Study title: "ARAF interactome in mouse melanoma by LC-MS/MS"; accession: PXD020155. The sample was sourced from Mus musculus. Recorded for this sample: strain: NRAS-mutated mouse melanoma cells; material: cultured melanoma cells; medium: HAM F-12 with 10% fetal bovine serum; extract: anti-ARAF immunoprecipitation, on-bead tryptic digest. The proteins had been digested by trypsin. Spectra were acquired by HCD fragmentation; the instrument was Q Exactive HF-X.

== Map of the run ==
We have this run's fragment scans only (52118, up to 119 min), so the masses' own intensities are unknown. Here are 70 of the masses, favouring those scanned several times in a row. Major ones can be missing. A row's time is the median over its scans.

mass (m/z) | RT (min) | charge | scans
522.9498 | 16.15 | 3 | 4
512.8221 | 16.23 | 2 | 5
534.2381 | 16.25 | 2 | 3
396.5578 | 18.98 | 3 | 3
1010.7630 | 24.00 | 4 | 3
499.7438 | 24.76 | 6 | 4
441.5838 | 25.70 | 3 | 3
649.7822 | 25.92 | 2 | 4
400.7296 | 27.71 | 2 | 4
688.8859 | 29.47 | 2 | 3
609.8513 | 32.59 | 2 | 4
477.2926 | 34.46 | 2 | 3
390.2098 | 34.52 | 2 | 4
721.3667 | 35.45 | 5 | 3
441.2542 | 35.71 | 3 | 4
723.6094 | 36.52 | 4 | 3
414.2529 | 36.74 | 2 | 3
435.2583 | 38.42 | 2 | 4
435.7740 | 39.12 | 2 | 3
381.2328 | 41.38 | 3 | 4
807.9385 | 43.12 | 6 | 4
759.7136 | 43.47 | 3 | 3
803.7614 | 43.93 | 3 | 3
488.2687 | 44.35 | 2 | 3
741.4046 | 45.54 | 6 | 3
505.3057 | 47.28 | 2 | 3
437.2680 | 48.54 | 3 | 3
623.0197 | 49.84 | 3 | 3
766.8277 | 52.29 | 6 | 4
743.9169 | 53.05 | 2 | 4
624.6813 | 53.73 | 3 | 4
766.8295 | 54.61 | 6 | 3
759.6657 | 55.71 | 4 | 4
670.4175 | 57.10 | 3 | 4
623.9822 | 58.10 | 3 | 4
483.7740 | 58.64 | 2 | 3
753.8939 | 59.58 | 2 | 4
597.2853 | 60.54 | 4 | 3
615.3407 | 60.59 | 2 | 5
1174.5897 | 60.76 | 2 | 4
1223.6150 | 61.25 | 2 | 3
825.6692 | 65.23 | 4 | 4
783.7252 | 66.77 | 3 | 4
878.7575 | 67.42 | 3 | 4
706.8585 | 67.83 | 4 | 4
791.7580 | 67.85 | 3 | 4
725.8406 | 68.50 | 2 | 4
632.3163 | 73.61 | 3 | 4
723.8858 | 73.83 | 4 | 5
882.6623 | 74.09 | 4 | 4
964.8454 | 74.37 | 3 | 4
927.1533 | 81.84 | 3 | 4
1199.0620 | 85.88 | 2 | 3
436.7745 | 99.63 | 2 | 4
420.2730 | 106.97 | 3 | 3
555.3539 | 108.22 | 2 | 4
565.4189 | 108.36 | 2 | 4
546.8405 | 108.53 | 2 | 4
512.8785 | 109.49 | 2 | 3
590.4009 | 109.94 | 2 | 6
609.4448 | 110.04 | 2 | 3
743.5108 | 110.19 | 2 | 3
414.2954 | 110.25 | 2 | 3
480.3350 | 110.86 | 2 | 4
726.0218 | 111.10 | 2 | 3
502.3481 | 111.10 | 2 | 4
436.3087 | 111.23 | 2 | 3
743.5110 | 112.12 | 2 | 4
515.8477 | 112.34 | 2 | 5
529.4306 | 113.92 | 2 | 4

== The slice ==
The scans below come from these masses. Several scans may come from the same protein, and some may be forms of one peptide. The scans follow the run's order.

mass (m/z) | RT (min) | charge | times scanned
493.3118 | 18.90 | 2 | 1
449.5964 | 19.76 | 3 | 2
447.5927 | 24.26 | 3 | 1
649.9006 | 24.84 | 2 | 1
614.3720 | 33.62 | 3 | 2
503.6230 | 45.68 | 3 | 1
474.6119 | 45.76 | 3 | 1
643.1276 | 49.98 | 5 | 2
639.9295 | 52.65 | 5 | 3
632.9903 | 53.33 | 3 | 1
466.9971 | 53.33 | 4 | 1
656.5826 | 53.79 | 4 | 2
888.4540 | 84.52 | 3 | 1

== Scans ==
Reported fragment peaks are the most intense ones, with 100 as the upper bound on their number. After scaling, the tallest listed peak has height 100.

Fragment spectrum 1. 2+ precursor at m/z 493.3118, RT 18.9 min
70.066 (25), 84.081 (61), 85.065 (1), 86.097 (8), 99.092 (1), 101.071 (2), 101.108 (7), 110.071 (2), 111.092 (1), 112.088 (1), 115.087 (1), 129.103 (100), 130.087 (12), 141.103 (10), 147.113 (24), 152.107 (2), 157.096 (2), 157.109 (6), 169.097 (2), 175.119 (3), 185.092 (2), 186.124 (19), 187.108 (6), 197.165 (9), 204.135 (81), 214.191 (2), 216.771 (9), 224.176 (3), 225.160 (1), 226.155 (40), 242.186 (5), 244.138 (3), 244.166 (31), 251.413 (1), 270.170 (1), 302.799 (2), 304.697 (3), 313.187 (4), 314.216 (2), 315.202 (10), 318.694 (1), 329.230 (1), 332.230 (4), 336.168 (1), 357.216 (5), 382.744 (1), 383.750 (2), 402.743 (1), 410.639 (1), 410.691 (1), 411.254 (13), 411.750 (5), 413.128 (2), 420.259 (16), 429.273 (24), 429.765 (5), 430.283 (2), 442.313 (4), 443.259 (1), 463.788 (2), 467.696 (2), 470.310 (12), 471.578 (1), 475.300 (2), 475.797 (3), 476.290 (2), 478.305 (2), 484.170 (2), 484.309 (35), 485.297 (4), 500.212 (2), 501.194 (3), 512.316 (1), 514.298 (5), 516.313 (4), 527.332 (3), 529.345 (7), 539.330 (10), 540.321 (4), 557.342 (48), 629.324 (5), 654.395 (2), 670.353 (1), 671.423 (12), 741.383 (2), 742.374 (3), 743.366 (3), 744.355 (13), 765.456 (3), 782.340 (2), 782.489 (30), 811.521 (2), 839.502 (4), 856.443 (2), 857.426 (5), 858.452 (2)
What each peak is: {"imm. P": 70.066, "imm. K-NH3": 84.081, "imm. L/I": 86.097, "imm. K": 101.108, "imm. R-NH3": 112.088, "y1-H2O": 129.103, "y1-NH3": 130.087, "y1": 147.113, "int(SP-CO)": 157.096, "int(SP)": 185.092, "y2-H2O": 186.124, "y2-NH3": 187.108, "y2": 204.135, "int(PK)": 226.155, "b2": 244.138, "b5-H2O++": 270.170, "int(SPK)": 313.187, "y6++": 315.202, "b6-H2O++": 318.694, "a3": 329.230, "y3": 332.230, "b7-H2O++": 382.744, "b8-H2O++": 411.254, "b8-NH3++": 411.750, "b8++": 420.259, "a4": 442.313, "b4": 470.310, "prec-H2O++": 484.309, "y5": 516.313, "a5": 529.345, "b5-H2O": 539.330, "b5-NH3": 540.321, "b5": 557.342, "b6": 654.395, "b7-NH3": 765.456, "b7": 782.489}
First choice: RSLLSPKGK
Reliability: confident
Could also be: -
Protein: Protein FAM98A (Fam98a, Q3TJZ6)
Further peaks fit a co-eluting peptide: KLNDAQAPK [z=2] - b2 242.186, y2 244.166, y4 443.259, y5 514.298, y6 629.324, b6 670.353, y7 743.366

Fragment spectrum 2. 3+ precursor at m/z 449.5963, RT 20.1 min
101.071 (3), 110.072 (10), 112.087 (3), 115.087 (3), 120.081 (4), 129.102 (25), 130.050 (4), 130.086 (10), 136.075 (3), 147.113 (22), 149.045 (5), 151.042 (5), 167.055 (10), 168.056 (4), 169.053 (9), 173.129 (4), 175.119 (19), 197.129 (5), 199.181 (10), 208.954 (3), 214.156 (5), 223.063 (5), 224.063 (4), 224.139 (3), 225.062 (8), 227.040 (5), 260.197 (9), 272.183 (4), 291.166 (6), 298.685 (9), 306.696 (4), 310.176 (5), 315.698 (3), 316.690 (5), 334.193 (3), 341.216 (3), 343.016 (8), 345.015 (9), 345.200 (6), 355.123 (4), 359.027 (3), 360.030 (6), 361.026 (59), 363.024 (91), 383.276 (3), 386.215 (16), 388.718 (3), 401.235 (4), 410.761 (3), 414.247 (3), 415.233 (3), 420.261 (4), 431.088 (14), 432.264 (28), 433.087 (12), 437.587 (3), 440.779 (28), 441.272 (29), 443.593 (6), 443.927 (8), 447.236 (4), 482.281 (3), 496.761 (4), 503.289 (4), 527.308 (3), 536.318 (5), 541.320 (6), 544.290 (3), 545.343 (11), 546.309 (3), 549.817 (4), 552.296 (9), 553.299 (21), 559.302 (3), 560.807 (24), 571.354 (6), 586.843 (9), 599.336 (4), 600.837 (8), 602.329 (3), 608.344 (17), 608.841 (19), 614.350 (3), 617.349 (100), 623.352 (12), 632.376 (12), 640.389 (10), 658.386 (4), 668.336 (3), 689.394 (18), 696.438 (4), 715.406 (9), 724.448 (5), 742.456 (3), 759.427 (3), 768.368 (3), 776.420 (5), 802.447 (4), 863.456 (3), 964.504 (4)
What each peak is: {"imm. R-NH3": 112.087, "y1-H2O": 129.102, "y1-NH3": 130.086, "y1": 147.113, "a2": 199.181, "y5++": 316.690, "y6++": 345.200, "b3": 383.276, "y7++": 388.718, "y3-H2O": 414.247, "y3-NH3": 415.233, "y3": 432.264, "prec-H2O+++": 443.593, "prec-NH3+++": 443.927, "b10-H2O++": 527.308, "b10++": 536.318, "y4": 545.343, "y10-NH3++": 552.296, "y10++": 560.807, "b5": 571.354, "b11++": 600.837, "y11-H2O++": 608.344, "y11-NH3++": 608.841, "y11++": 617.349, "y5": 632.376, "b6": 658.386, "y6": 689.394, "b7": 715.406, "y7": 776.420, "b8": 802.447, "y8": 863.456, "y9": 964.504}
First choice: ILRTSSGSIREK
Reliability: confident
Could also be: -
Protein: Protein FAM98A (Fam98a, Q3TJZ6)

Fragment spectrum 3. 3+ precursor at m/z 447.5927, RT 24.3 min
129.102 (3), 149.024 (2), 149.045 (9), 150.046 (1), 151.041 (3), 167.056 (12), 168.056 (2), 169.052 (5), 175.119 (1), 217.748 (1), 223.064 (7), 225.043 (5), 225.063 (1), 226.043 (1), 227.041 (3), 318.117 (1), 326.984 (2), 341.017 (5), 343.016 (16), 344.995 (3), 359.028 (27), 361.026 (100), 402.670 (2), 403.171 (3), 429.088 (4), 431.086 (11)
What each peak is: {"y1-H2O": 129.102}
First choice: [Acetyl]-AASTAAGKQRIPK
Reliability: possible
Could also be: -
Protein: Crooked neck-like protein 1 (Crnkl1, P63154), if the peptide is right

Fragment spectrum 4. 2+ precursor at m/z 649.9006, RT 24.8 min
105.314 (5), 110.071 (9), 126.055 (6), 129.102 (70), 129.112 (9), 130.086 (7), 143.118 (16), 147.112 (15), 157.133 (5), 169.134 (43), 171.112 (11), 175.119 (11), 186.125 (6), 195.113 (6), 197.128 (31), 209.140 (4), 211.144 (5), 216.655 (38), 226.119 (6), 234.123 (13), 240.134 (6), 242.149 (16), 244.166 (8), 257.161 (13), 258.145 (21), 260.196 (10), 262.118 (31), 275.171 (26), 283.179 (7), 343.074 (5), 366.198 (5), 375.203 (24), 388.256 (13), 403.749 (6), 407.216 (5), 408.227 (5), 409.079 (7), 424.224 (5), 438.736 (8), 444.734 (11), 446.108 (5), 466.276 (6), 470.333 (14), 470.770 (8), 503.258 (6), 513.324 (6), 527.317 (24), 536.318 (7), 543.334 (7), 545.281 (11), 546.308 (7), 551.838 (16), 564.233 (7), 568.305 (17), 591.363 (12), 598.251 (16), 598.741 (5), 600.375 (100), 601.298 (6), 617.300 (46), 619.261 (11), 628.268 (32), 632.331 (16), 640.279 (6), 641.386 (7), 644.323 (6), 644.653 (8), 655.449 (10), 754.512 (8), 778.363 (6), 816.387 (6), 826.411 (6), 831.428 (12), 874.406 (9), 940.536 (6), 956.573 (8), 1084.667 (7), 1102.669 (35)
What each peak is: {"imm. H": 110.071, "y1-H2O": 129.102, "y1-NH3": 130.086, "y1": 147.112, "a2": 169.134, "b2": 197.128, "y2": 260.196, "b4": 408.227, "y4": 470.333, "b5": 545.281, "y10++": 551.838, "prec-NH3++": 641.386, "y6": 655.449, "y7": 754.512, "y10": 1102.669}
First choice: VPPNHVGKPLLK
Reliability: confident
Could also be: -
Protein: Protein FAM98A (Fam98a, Q3TJZ6)

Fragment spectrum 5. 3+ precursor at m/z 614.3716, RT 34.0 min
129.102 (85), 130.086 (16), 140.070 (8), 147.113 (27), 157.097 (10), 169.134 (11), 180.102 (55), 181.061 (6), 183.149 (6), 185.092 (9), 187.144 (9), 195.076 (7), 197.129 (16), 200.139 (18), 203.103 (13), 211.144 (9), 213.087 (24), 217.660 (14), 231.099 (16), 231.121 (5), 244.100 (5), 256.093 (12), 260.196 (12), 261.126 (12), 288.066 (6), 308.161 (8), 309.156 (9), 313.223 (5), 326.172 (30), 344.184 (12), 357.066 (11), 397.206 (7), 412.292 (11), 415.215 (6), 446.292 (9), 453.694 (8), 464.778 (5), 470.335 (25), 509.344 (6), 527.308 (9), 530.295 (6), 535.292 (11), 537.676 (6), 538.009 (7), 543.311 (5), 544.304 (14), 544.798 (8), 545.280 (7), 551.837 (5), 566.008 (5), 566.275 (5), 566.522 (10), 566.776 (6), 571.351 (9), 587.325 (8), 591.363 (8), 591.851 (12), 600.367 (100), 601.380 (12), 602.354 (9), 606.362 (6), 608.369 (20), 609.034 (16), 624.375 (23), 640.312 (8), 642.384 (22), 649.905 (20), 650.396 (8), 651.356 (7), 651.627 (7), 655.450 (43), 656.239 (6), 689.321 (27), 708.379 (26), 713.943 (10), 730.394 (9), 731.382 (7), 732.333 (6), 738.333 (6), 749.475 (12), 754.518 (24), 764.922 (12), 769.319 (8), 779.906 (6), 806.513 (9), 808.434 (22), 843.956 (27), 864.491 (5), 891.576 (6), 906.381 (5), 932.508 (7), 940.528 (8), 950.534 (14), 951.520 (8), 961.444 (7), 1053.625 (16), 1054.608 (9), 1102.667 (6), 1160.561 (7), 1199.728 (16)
Compared with scan 4, the neutral mass is about 542.31 Da heavier. The peaks in common include that scan's y1, y2, y4, y6, y7, y10 and y10++. Moved by the same mass: that scan's b4 to 950.534 (b9 here).
What each peak is: {"y1-H2O": 129.102, "y1-NH3": 130.086, "y1": 147.113, "int(VG)": 157.097, "int(VP-CO)": 169.134, "int(PL-CO)": 183.149, "y3++": 187.144, "int(VP)": 197.129, "int(AK)": 200.139, "a2": 203.103, "int(PL)": 211.144, "b2-H2O": 213.087, "b2": 231.099, "y2": 260.196, "int(PPN)": 309.156, "int(LAK)": 313.223, "b3-H2O": 326.172, "b3": 344.184, "b4-H2O": 397.206, "int(LAKV)": 412.292, "b4": 415.215, "y8++": 446.292, "y4": 470.335, "b10-H2O++": 535.292, "y15+++": 537.676, "y15+++ 13C": 538.009, "b5": 543.311, "b10++": 544.304, "int(PPNHV)": 545.280, "y10++": 551.837, "y11-NH3++": 591.851, "y11++": 600.367, "prec-H2O+++": 608.369, "b6-H2O": 624.375, "b6": 642.384, "y12++": 649.905, "y6": 655.450, "y13++": 713.943, "y14++": 749.475, "y7": 754.518, "y8": 891.576, "b9-H2O": 932.508, "b9": 950.534, "y10": 1102.667, "y11": 1199.728}
First choice: ETLAKVPPNHVGKPLLK
Reliability: confident
Could also be: -
Protein: Protein FAM98A (Fam98a, Q3TJZ6)

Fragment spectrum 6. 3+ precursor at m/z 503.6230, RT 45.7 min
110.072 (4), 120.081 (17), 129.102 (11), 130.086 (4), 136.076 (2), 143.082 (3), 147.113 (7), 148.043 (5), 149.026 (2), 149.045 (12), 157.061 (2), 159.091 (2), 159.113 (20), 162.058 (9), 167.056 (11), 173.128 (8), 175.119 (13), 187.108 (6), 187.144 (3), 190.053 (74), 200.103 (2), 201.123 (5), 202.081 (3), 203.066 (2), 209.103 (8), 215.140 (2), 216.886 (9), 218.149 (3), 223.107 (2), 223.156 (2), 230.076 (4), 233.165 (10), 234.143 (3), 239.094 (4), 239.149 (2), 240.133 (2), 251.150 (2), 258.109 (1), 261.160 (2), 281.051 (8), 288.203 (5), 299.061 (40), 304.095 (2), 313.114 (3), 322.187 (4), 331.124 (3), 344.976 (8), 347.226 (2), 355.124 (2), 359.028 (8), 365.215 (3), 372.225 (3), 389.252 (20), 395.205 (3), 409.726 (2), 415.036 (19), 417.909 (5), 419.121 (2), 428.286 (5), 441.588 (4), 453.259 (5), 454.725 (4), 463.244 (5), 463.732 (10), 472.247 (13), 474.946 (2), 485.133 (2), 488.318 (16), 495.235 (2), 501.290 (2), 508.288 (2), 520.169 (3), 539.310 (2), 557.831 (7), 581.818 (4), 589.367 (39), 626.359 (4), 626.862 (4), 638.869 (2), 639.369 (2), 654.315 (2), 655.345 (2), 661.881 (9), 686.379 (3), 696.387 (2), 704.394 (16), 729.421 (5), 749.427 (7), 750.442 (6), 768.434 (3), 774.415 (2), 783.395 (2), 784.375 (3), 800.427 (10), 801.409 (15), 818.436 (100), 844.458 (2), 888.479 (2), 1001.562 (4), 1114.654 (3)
What each peak is: {"imm. H": 110.072, "y1-H2O": 129.102, "y1-NH3": 130.086, "y1": 147.113, "a2": 159.113, "b2": 187.108, "y2": 234.143, "b3-H2O": 240.133, "y3": 347.226, "b4": 395.205, "y11+++": 417.909, "y12+++": 441.588, "y9++": 501.290, "b5": 508.288, "y10++": 557.831, "b11++": 581.818, "y11++": 626.359, "y11++ 13C": 626.862, "y12++": 661.881, "y7-NH3": 800.427, "y8": 888.479, "y9": 1001.562, "y10": 1114.654}
First choice: SVAHLLAARQDLSK
Reliability: probable
Could also be: -
Protein: Protein FAM98A (Fam98a, Q3TJZ6)

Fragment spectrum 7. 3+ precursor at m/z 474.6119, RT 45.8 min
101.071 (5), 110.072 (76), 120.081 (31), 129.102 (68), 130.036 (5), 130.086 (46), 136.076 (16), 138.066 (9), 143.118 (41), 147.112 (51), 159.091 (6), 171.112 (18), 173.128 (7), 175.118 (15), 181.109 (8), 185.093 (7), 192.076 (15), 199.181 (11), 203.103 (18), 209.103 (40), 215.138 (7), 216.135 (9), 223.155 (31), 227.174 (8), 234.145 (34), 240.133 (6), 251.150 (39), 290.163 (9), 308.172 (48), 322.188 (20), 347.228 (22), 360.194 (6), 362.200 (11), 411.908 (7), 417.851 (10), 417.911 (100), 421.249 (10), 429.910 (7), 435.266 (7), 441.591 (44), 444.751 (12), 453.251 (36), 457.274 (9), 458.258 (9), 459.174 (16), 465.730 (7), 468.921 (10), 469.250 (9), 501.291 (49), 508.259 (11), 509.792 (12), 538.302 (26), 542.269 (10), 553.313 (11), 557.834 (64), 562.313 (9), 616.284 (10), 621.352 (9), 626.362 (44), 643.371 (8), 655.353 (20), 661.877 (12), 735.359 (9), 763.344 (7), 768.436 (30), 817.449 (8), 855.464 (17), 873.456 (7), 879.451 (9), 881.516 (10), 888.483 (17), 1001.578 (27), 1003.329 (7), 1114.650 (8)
Compared with scan 6, this peptide measures about 87.03 Da lighter. The peaks in common include that scan's y9, y9++, y10, y10++, y11++, y11+++, y12++ and y12+++. Shifted by that mass, divided by the ion's charge: scan 6's b4 to 308.172 (b3 here), b5 to 421.249 (b4 here), b11++ to 538.302 (b10++ here).
What each peak is: {"imm. Q": 101.071, "imm. H": 110.072, "y1-H2O": 129.102, "y1-NH3": 130.086, "a2": 143.118, "y1": 147.112, "b2": 171.112, "int(AH-CO)": 181.109, "int(LL-CO)": 199.181, "int(AH)": 209.103, "y2-H2O": 216.135, "int(HL-CO)": 223.155, "int(LL)": 227.174, "y2": 234.145, "int(HL)": 251.150, "b3-H2O": 290.163, "b3": 308.172, "int(AHL)": 322.188, "y3": 347.228, "y11+++": 417.911, "b4": 421.249, "y12+++": 441.591, "y8++": 444.751, "y9++": 501.291, "b10++": 538.302, "y10++": 557.834, "y11++": 626.362, "y12++": 661.877, "y7": 817.449, "y8": 888.483, "y9": 1001.578, "y10": 1114.650}
First choice: VAHLLAARQDLSK
Reliability: confident
Could also be: -
Protein: Protein FAM98A (Fam98a, Q3TJZ6)

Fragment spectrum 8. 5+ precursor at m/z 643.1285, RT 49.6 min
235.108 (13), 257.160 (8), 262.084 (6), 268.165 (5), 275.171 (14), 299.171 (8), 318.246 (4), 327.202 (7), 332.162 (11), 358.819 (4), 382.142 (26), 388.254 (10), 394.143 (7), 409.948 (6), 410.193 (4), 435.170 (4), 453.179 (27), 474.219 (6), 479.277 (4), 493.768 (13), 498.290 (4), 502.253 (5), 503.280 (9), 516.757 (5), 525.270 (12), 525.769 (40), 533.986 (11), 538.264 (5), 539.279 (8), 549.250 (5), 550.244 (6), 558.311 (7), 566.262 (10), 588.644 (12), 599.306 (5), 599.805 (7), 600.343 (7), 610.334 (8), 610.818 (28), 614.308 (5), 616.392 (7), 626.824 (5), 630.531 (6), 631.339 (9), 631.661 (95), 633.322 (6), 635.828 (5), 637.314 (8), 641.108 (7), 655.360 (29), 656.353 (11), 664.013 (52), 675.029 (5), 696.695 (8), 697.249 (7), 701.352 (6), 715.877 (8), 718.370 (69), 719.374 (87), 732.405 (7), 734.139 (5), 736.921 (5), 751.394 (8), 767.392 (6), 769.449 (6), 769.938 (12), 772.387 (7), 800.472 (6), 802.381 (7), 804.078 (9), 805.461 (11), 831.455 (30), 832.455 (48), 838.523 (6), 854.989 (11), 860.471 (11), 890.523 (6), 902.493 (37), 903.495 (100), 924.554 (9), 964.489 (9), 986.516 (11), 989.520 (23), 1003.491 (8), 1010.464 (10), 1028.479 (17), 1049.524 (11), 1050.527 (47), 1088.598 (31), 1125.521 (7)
What each peak is: {"y2-H2O": 257.160, "y2": 275.171, "y4": 558.311, "b16+++": 588.644, "b17+++": 631.661, "y5": 655.360, "b18+++": 664.013, "b7": 769.449, "y13-H2O++": 772.387, "y6": 802.381, "b22+++": 804.078, "y8-CH4SO": 964.489, "b18-H2O++": 986.516, "y8-H2O": 1010.464, "y8": 1028.479, "y18-NH3++": 1049.524, "y9": 1125.521}
First choice: VLM[Oxidation]GRVPDRGGRPNEIEPPPPEM[Oxidation]PPWQK
Reliability: probable
Could also be: -
Protein: Protein FAM98A (Fam98a, Q3TJZ6) (or a close relative)
Further peaks fit a co-eluting peptide: SFM[Oxidation]ALSQDIQK [z=2] - b2 235.108, b3 382.142, y3 388.254, b4 453.179, y4 503.280, b5 566.262, y5 631.339, y6 718.370, y7 831.455, y8 902.493

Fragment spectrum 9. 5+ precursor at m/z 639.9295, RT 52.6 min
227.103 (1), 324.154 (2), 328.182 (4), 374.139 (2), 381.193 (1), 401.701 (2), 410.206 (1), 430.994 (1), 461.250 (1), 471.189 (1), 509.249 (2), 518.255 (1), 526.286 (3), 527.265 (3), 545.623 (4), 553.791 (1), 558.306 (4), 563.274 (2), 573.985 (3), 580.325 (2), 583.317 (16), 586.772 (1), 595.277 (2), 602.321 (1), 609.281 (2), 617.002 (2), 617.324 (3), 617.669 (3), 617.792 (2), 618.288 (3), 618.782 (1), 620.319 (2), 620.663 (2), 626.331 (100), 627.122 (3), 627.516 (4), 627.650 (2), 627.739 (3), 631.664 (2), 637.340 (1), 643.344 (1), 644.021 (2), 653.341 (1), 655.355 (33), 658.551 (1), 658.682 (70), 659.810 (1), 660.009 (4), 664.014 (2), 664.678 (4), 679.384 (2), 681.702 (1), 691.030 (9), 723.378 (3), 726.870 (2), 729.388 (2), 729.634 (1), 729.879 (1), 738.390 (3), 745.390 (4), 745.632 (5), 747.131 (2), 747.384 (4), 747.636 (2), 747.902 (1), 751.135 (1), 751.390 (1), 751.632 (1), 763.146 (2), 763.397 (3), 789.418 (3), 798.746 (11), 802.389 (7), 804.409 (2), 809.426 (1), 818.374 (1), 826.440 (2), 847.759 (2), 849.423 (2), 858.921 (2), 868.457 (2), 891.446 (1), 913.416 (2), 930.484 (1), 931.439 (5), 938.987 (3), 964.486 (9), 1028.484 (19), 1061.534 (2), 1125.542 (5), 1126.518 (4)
Relative to scan 8, this peptide measures about 16.00 Da lighter. Recurring here: scan 8's y4, y5, y6, y8 and y9. Shifted by that mass, divided by the ion's charge: scan 8's b16+++ to 583.317, b17+++ to 626.331, b18+++ to 658.682, b22+++ to 798.746.
What each peak is: {"int(EP)": 227.103, "int(EPP)": 324.154, "y5++": 328.182, "int(PEM[Oxidation])": 374.139, "int(PPW)": 381.193, "y6++": 401.701, "y3": 461.250, "int(PPEM[Oxidation])": 471.189, "int(PPWQ)": 509.249, "b15+++": 545.623, "y4": 558.306, "y9++": 563.274, "b16+++": 583.317, "b17+++": 626.331, "y5": 655.355, "b18+++": 658.682, "b19+++": 691.030, "b20+++": 723.378, "y6-CH4SO": 738.390, "b22+++": 798.746, "y6": 802.389, "b15-NH3++": 809.426, "b23+++": 847.759, "b8": 868.457, "y7-H2O": 913.416, "b17-NH3++": 930.484, "y7": 931.439, "b17++": 938.987, "y8-CH4SO": 964.486, "y8": 1028.484, "y9-CH4SO": 1061.534, "y9": 1125.542}
First choice: VLMGRVPDRGGRPNEIEPPPPEM[Oxidation]PPWQK
Reliability: probable
Could also be: -
Protein: Protein FAM98A (Fam98a, Q3TJZ6) (or a close relative)

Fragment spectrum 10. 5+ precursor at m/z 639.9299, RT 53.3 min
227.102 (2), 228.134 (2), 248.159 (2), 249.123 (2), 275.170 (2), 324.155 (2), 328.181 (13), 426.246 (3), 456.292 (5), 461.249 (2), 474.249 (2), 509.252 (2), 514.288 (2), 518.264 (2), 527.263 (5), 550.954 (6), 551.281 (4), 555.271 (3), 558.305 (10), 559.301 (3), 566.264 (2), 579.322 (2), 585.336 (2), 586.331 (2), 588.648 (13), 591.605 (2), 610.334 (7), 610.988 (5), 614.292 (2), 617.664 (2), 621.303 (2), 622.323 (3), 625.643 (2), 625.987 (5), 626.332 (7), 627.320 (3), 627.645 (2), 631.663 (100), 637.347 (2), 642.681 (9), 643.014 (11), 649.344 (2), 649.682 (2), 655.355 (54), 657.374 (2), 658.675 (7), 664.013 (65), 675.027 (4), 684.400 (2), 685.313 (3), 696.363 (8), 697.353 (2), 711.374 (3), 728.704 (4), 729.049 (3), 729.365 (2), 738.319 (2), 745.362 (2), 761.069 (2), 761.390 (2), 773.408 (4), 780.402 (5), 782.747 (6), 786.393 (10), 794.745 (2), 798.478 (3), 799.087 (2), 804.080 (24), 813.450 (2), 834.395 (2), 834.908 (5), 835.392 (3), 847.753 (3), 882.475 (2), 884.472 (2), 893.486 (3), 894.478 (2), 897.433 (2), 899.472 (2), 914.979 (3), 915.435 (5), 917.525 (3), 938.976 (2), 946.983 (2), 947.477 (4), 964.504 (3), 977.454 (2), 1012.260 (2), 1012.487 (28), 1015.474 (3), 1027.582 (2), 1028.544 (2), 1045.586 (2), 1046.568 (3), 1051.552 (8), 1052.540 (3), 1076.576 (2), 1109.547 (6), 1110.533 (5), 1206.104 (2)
The same precursor as scan 9. A modification may sit on another residue here, which would move the fragments between the two sites. Recurring here: scan 9's b23+++, y3, y4, y5 and y5++.
What each peak is: {"int(EP)": 227.102, "y2": 275.170, "int(EPP)": 324.155, "y5++": 328.181, "y3": 461.249, "int(LM[Oxidation]GR)": 474.249, "int(PPWQ)": 509.252, "b15+++": 550.954, "y9++": 555.271, "y4": 558.305, "b16+++": 588.648, "b17+++": 631.663, "y5": 655.355, "b18+++": 664.013, "b19+++": 696.363, "b20+++": 728.704, "b21+++": 761.069, "y6": 786.393, "b22+++": 804.080, "b23+++": 847.753, "b16++": 882.475, "b8": 884.472, "y7-H2O": 897.433, "y7": 915.435, "b17++": 946.983, "b17++ 13C": 947.477, "y8": 1012.487, "y9": 1109.547}
First choice: VLM[Oxidation]GRVPDRGGRPNEIEPPPPEMPPWQK
Reliability: probable
Could also be: -
Protein: Protein FAM98A (Fam98a, Q3TJZ6) (or a close relative)

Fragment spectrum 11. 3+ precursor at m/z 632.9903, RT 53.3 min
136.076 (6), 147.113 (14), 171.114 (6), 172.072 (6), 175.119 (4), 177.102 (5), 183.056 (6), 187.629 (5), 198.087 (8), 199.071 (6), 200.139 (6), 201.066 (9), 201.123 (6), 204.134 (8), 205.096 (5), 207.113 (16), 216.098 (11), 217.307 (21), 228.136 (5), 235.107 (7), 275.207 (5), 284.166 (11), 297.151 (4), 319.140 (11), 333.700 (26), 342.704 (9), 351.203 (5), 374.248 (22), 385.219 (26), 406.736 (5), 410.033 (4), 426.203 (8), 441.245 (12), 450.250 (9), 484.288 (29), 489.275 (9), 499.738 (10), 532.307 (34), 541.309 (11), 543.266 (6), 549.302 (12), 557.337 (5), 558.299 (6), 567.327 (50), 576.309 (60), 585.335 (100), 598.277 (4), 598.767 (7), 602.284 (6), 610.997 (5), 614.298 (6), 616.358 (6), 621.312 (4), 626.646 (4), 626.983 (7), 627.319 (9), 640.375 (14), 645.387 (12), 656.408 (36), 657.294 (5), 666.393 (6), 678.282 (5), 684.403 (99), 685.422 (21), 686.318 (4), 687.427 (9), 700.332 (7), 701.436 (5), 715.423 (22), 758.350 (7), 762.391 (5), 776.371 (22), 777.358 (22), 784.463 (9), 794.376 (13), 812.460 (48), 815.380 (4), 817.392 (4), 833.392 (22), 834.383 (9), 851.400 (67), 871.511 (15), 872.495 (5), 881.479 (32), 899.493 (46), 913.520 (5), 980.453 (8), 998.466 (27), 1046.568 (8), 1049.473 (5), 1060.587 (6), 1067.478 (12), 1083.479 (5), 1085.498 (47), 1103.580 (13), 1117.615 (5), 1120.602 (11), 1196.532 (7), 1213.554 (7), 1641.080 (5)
What each peak is: {"y1": 147.113, "int(FG-CO)": 177.102, "y3++": 187.629, "int(QS-H2O)": 198.087, "y2-H2O": 200.139, "y2-NH3": 201.123, "int(FG)": 205.096, "int(SF-CO)": 207.113, "int(QS)": 216.098, "int(VQ)": 228.136, "int(SF)": 235.107, "b5-H2O++": 284.166, "b6-H2O++": 333.700, "b6++": 342.704, "y3": 374.248, "b3": 385.219, "b7++": 406.736, "y7++": 426.203, "b8-H2O++": 441.245, "b8++": 450.250, "b4": 484.288, "y4": 489.275, "y8++": 499.738, "a5": 557.337, "y5-H2O": 558.299, "b5-H2O": 567.327, "y5": 576.309, "b5": 585.335, "y10-H2O++": 598.277, "y10-NH3++": 598.767, "prec-H2O+++": 626.983, "prec-NH3+++": 627.319, "a6": 656.408, "b6-H2O": 666.393, "b6": 684.403, "y6-H2O": 776.371, "y6-NH3": 777.358, "a7": 784.463, "y6": 794.376, "b7": 812.460, "y7-H2O": 833.392, "y7": 851.400, "b8-H2O": 881.479, "b8": 899.493, "y8-H2O": 980.453, "y8": 998.466, "b9": 1046.568, "y9-H2O": 1067.478, "y9": 1085.498, "b10": 1103.580, "y10-NH3": 1196.532, "y10": 1213.554}
First choice: RLDVTVQSFGW[Dioxidation]SDRAK
Reliability: probable
Could also be: -
Protein: Protein FAM98A (Fam98a, Q3TJZ6) (or a close relative)

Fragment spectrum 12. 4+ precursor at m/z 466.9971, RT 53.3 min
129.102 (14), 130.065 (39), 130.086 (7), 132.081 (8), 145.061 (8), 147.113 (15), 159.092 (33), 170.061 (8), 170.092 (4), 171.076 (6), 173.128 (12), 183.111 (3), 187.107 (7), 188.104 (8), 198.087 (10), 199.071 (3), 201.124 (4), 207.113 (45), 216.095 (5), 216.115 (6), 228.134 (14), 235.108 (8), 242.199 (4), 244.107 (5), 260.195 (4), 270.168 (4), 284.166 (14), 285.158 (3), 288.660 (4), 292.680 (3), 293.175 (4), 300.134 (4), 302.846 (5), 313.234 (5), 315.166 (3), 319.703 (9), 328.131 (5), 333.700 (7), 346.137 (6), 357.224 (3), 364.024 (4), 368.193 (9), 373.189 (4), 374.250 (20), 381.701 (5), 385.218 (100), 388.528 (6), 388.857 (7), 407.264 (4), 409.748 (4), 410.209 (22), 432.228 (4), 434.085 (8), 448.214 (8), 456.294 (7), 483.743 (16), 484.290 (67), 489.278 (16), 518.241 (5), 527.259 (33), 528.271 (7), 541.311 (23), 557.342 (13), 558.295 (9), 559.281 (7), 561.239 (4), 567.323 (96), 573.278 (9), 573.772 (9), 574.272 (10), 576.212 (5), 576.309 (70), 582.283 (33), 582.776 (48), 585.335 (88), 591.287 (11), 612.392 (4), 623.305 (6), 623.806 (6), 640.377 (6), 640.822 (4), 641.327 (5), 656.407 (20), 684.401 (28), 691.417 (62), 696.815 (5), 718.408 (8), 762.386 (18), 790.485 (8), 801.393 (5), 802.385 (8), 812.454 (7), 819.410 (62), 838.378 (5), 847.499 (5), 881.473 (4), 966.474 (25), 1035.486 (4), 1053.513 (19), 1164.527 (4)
Compared with scan 11, this peptide measures about 31.99 Da lighter. Shared peaks include scan 11's b4, b5, b6, b7, y1, y3, y4 and y5. Shifted by that mass, divided by the ion's charge: that scan's y6 to 762.386, y7 to 819.410, y7++ to 410.209, y8 to 966.474, y8++ to 483.743.
What each peak is: {"y1-H2O": 129.102, "y1-NH3": 130.086, "y1": 147.113, "imm. W": 159.092, "y2-NH3": 201.124, "int(SF-CO)": 207.113, "int(GW-CO)": 216.115, "int(VQ)": 228.134, "int(SF)": 235.108, "a2": 242.199, "int(GW)": 244.107, "b5-H2O++": 284.166, "y5++": 288.660, "b5++": 293.175, "int(VQS)": 315.166, "b6-H2O++": 333.700, "a3": 357.224, "b3-NH3": 368.193, "y6-NH3++": 373.189, "y3": 374.250, "y6++": 381.701, "b3": 385.218, "y7++": 410.209, "a4": 456.294, "y8++": 483.743, "b4": 484.290, "y4": 489.278, "y9++": 527.259, "a5": 557.342, "y5-H2O": 558.295, "y5-NH3": 559.281, "b5-H2O": 567.323, "y5": 576.309, "y10-H2O++": 582.283, "y10-NH3++": 582.776, "b5": 585.335, "y10++": 591.287, "y11++": 640.822, "y11++ 13C": 641.327, "a6": 656.407, "b6": 684.401, "y6": 762.386, "y7-H2O": 801.393, "y7-NH3": 802.385, "b7": 812.454, "y7": 819.410, "b8-H2O": 881.473, "y8": 966.474, "y9": 1053.513}
First choice: RLDVTVQSFGWSDRAK
Reliability: confident
Could also be: -
Protein: Protein FAM98A (Fam98a, Q3TJZ6) (or a close relative)

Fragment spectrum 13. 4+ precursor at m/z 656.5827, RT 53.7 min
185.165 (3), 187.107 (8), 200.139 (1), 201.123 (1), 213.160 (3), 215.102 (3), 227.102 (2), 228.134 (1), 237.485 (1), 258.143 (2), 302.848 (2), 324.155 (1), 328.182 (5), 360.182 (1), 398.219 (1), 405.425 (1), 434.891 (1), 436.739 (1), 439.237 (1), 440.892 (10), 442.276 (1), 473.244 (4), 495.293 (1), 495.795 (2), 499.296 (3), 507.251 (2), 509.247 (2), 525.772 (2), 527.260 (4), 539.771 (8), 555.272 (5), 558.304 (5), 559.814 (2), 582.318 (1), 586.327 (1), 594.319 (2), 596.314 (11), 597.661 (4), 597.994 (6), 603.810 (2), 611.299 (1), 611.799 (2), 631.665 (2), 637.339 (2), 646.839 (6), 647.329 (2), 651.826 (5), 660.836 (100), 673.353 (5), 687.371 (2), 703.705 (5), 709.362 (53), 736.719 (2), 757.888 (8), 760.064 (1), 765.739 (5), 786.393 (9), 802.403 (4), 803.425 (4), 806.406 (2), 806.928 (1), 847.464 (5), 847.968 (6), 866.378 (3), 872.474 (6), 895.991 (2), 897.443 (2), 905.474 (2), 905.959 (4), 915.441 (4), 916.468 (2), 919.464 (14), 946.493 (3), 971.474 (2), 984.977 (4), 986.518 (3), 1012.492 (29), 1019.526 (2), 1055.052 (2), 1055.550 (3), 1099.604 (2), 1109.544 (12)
Compared with scan 10, this peptide measures about 572.31 Da lighter. Recurring here: that scan's y4, y5++, y6, y7, y8, y9 and y9++. Moved by the same mass, divided by the ion's charge: scan 10's b15+++ to 360.182 (b10+++ here), b16++ to 596.314 (b11++ here), b17++ to 660.836 (b12++ here), b17+++ to 440.892 (b12+++ here), b18+++ to 473.244 (b13+++ here).
What each peak is: {"int(EP)": 227.102, "y2-NH3": 258.143, "int(EPP)": 324.155, "y5++": 328.182, "b10+++": 360.182, "b12+++": 440.892, "b13+++": 473.244, "int(PPWQ)": 509.247, "b10++": 539.771, "y9++": 555.272, "y4": 558.304, "b11++": 596.314, "y10++": 603.810, "b12-H2O++": 651.826, "b12++": 660.836, "b13++": 709.362, "b14++": 757.888, "y6": 786.393, "b15++": 806.406, "y7-H2O": 897.443, "y7": 915.441, "b17++": 919.464, "b18++": 984.977, "y8": 1012.492, "y9": 1109.544}
First choice: VPDRGGRPNEIEPPPPEMPPWQK
Reliability: probable
Could also be: -
Protein: Protein FAM98A (Fam98a, Q3TJZ6) (or a close relative)
Further peaks fit a co-eluting peptide: SSPPLRTPDVLESSGPAVR [z=3] - y4 442.276, y5 499.296, y6 586.327, y8 802.403

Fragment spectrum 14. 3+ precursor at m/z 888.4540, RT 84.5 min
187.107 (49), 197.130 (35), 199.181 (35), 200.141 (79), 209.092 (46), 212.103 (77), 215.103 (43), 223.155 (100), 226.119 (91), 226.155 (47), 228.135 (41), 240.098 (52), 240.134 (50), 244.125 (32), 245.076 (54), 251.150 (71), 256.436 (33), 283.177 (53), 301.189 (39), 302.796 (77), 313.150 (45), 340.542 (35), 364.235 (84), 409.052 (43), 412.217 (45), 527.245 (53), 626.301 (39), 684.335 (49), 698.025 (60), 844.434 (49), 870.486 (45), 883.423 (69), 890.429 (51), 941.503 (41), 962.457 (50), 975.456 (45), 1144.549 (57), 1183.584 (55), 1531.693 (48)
What each peak is: none
First choice: unknown

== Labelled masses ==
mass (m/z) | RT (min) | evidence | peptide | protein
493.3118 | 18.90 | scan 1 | RSLLSPKGK | Fam98a
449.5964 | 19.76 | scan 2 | ILRTSSGSIREK | Fam98a
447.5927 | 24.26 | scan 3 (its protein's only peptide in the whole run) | [Acetyl]-AASTAAGKQRIPK (uncertain) | Crnkl1, if the peptide is right (rests on one peptide)
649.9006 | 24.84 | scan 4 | VPPNHVGKPLLK | Fam98a
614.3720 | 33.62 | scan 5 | ETLAKVPPNHVGKPLLK | Fam98a
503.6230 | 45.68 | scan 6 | SVAHLLAARQDLSK | Fam98a
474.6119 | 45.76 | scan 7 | VAHLLAARQDLSK | Fam98a
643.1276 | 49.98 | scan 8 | VLM[Oxidation]GRVPDRGGRPNEIEPPPPEM[Oxidation]PPWQK | Fam98a (or a close relative)
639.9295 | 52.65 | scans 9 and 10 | VLMGRVPDRGGRPNEIEPPPPEM[Oxidation]PPWQK | Fam98a (or a close relative)
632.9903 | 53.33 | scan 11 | RLDVTVQSFGW[Dioxidation]SDRAK | Fam98a (or a close relative)
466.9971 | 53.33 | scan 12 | RLDVTVQSFGWSDRAK | Fam98a (or a close relative)
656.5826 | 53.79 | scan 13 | VPDRGGRPNEIEPPPPEMPPWQK | Fam98a (or a close relative)
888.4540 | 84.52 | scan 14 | no label | -

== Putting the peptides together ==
- Scans 1, 2, 4, 5, 6, 7, 8, 9, 10, 11, 12 and 13: 9 peptides of Protein FAM98A (Fam98a, Q3TJZ6). These scans cover residues 177-193, 225-240, 254-262, 264-289 and 297-324 of its 515 residues. 3 of the peptides could also come from a close relative.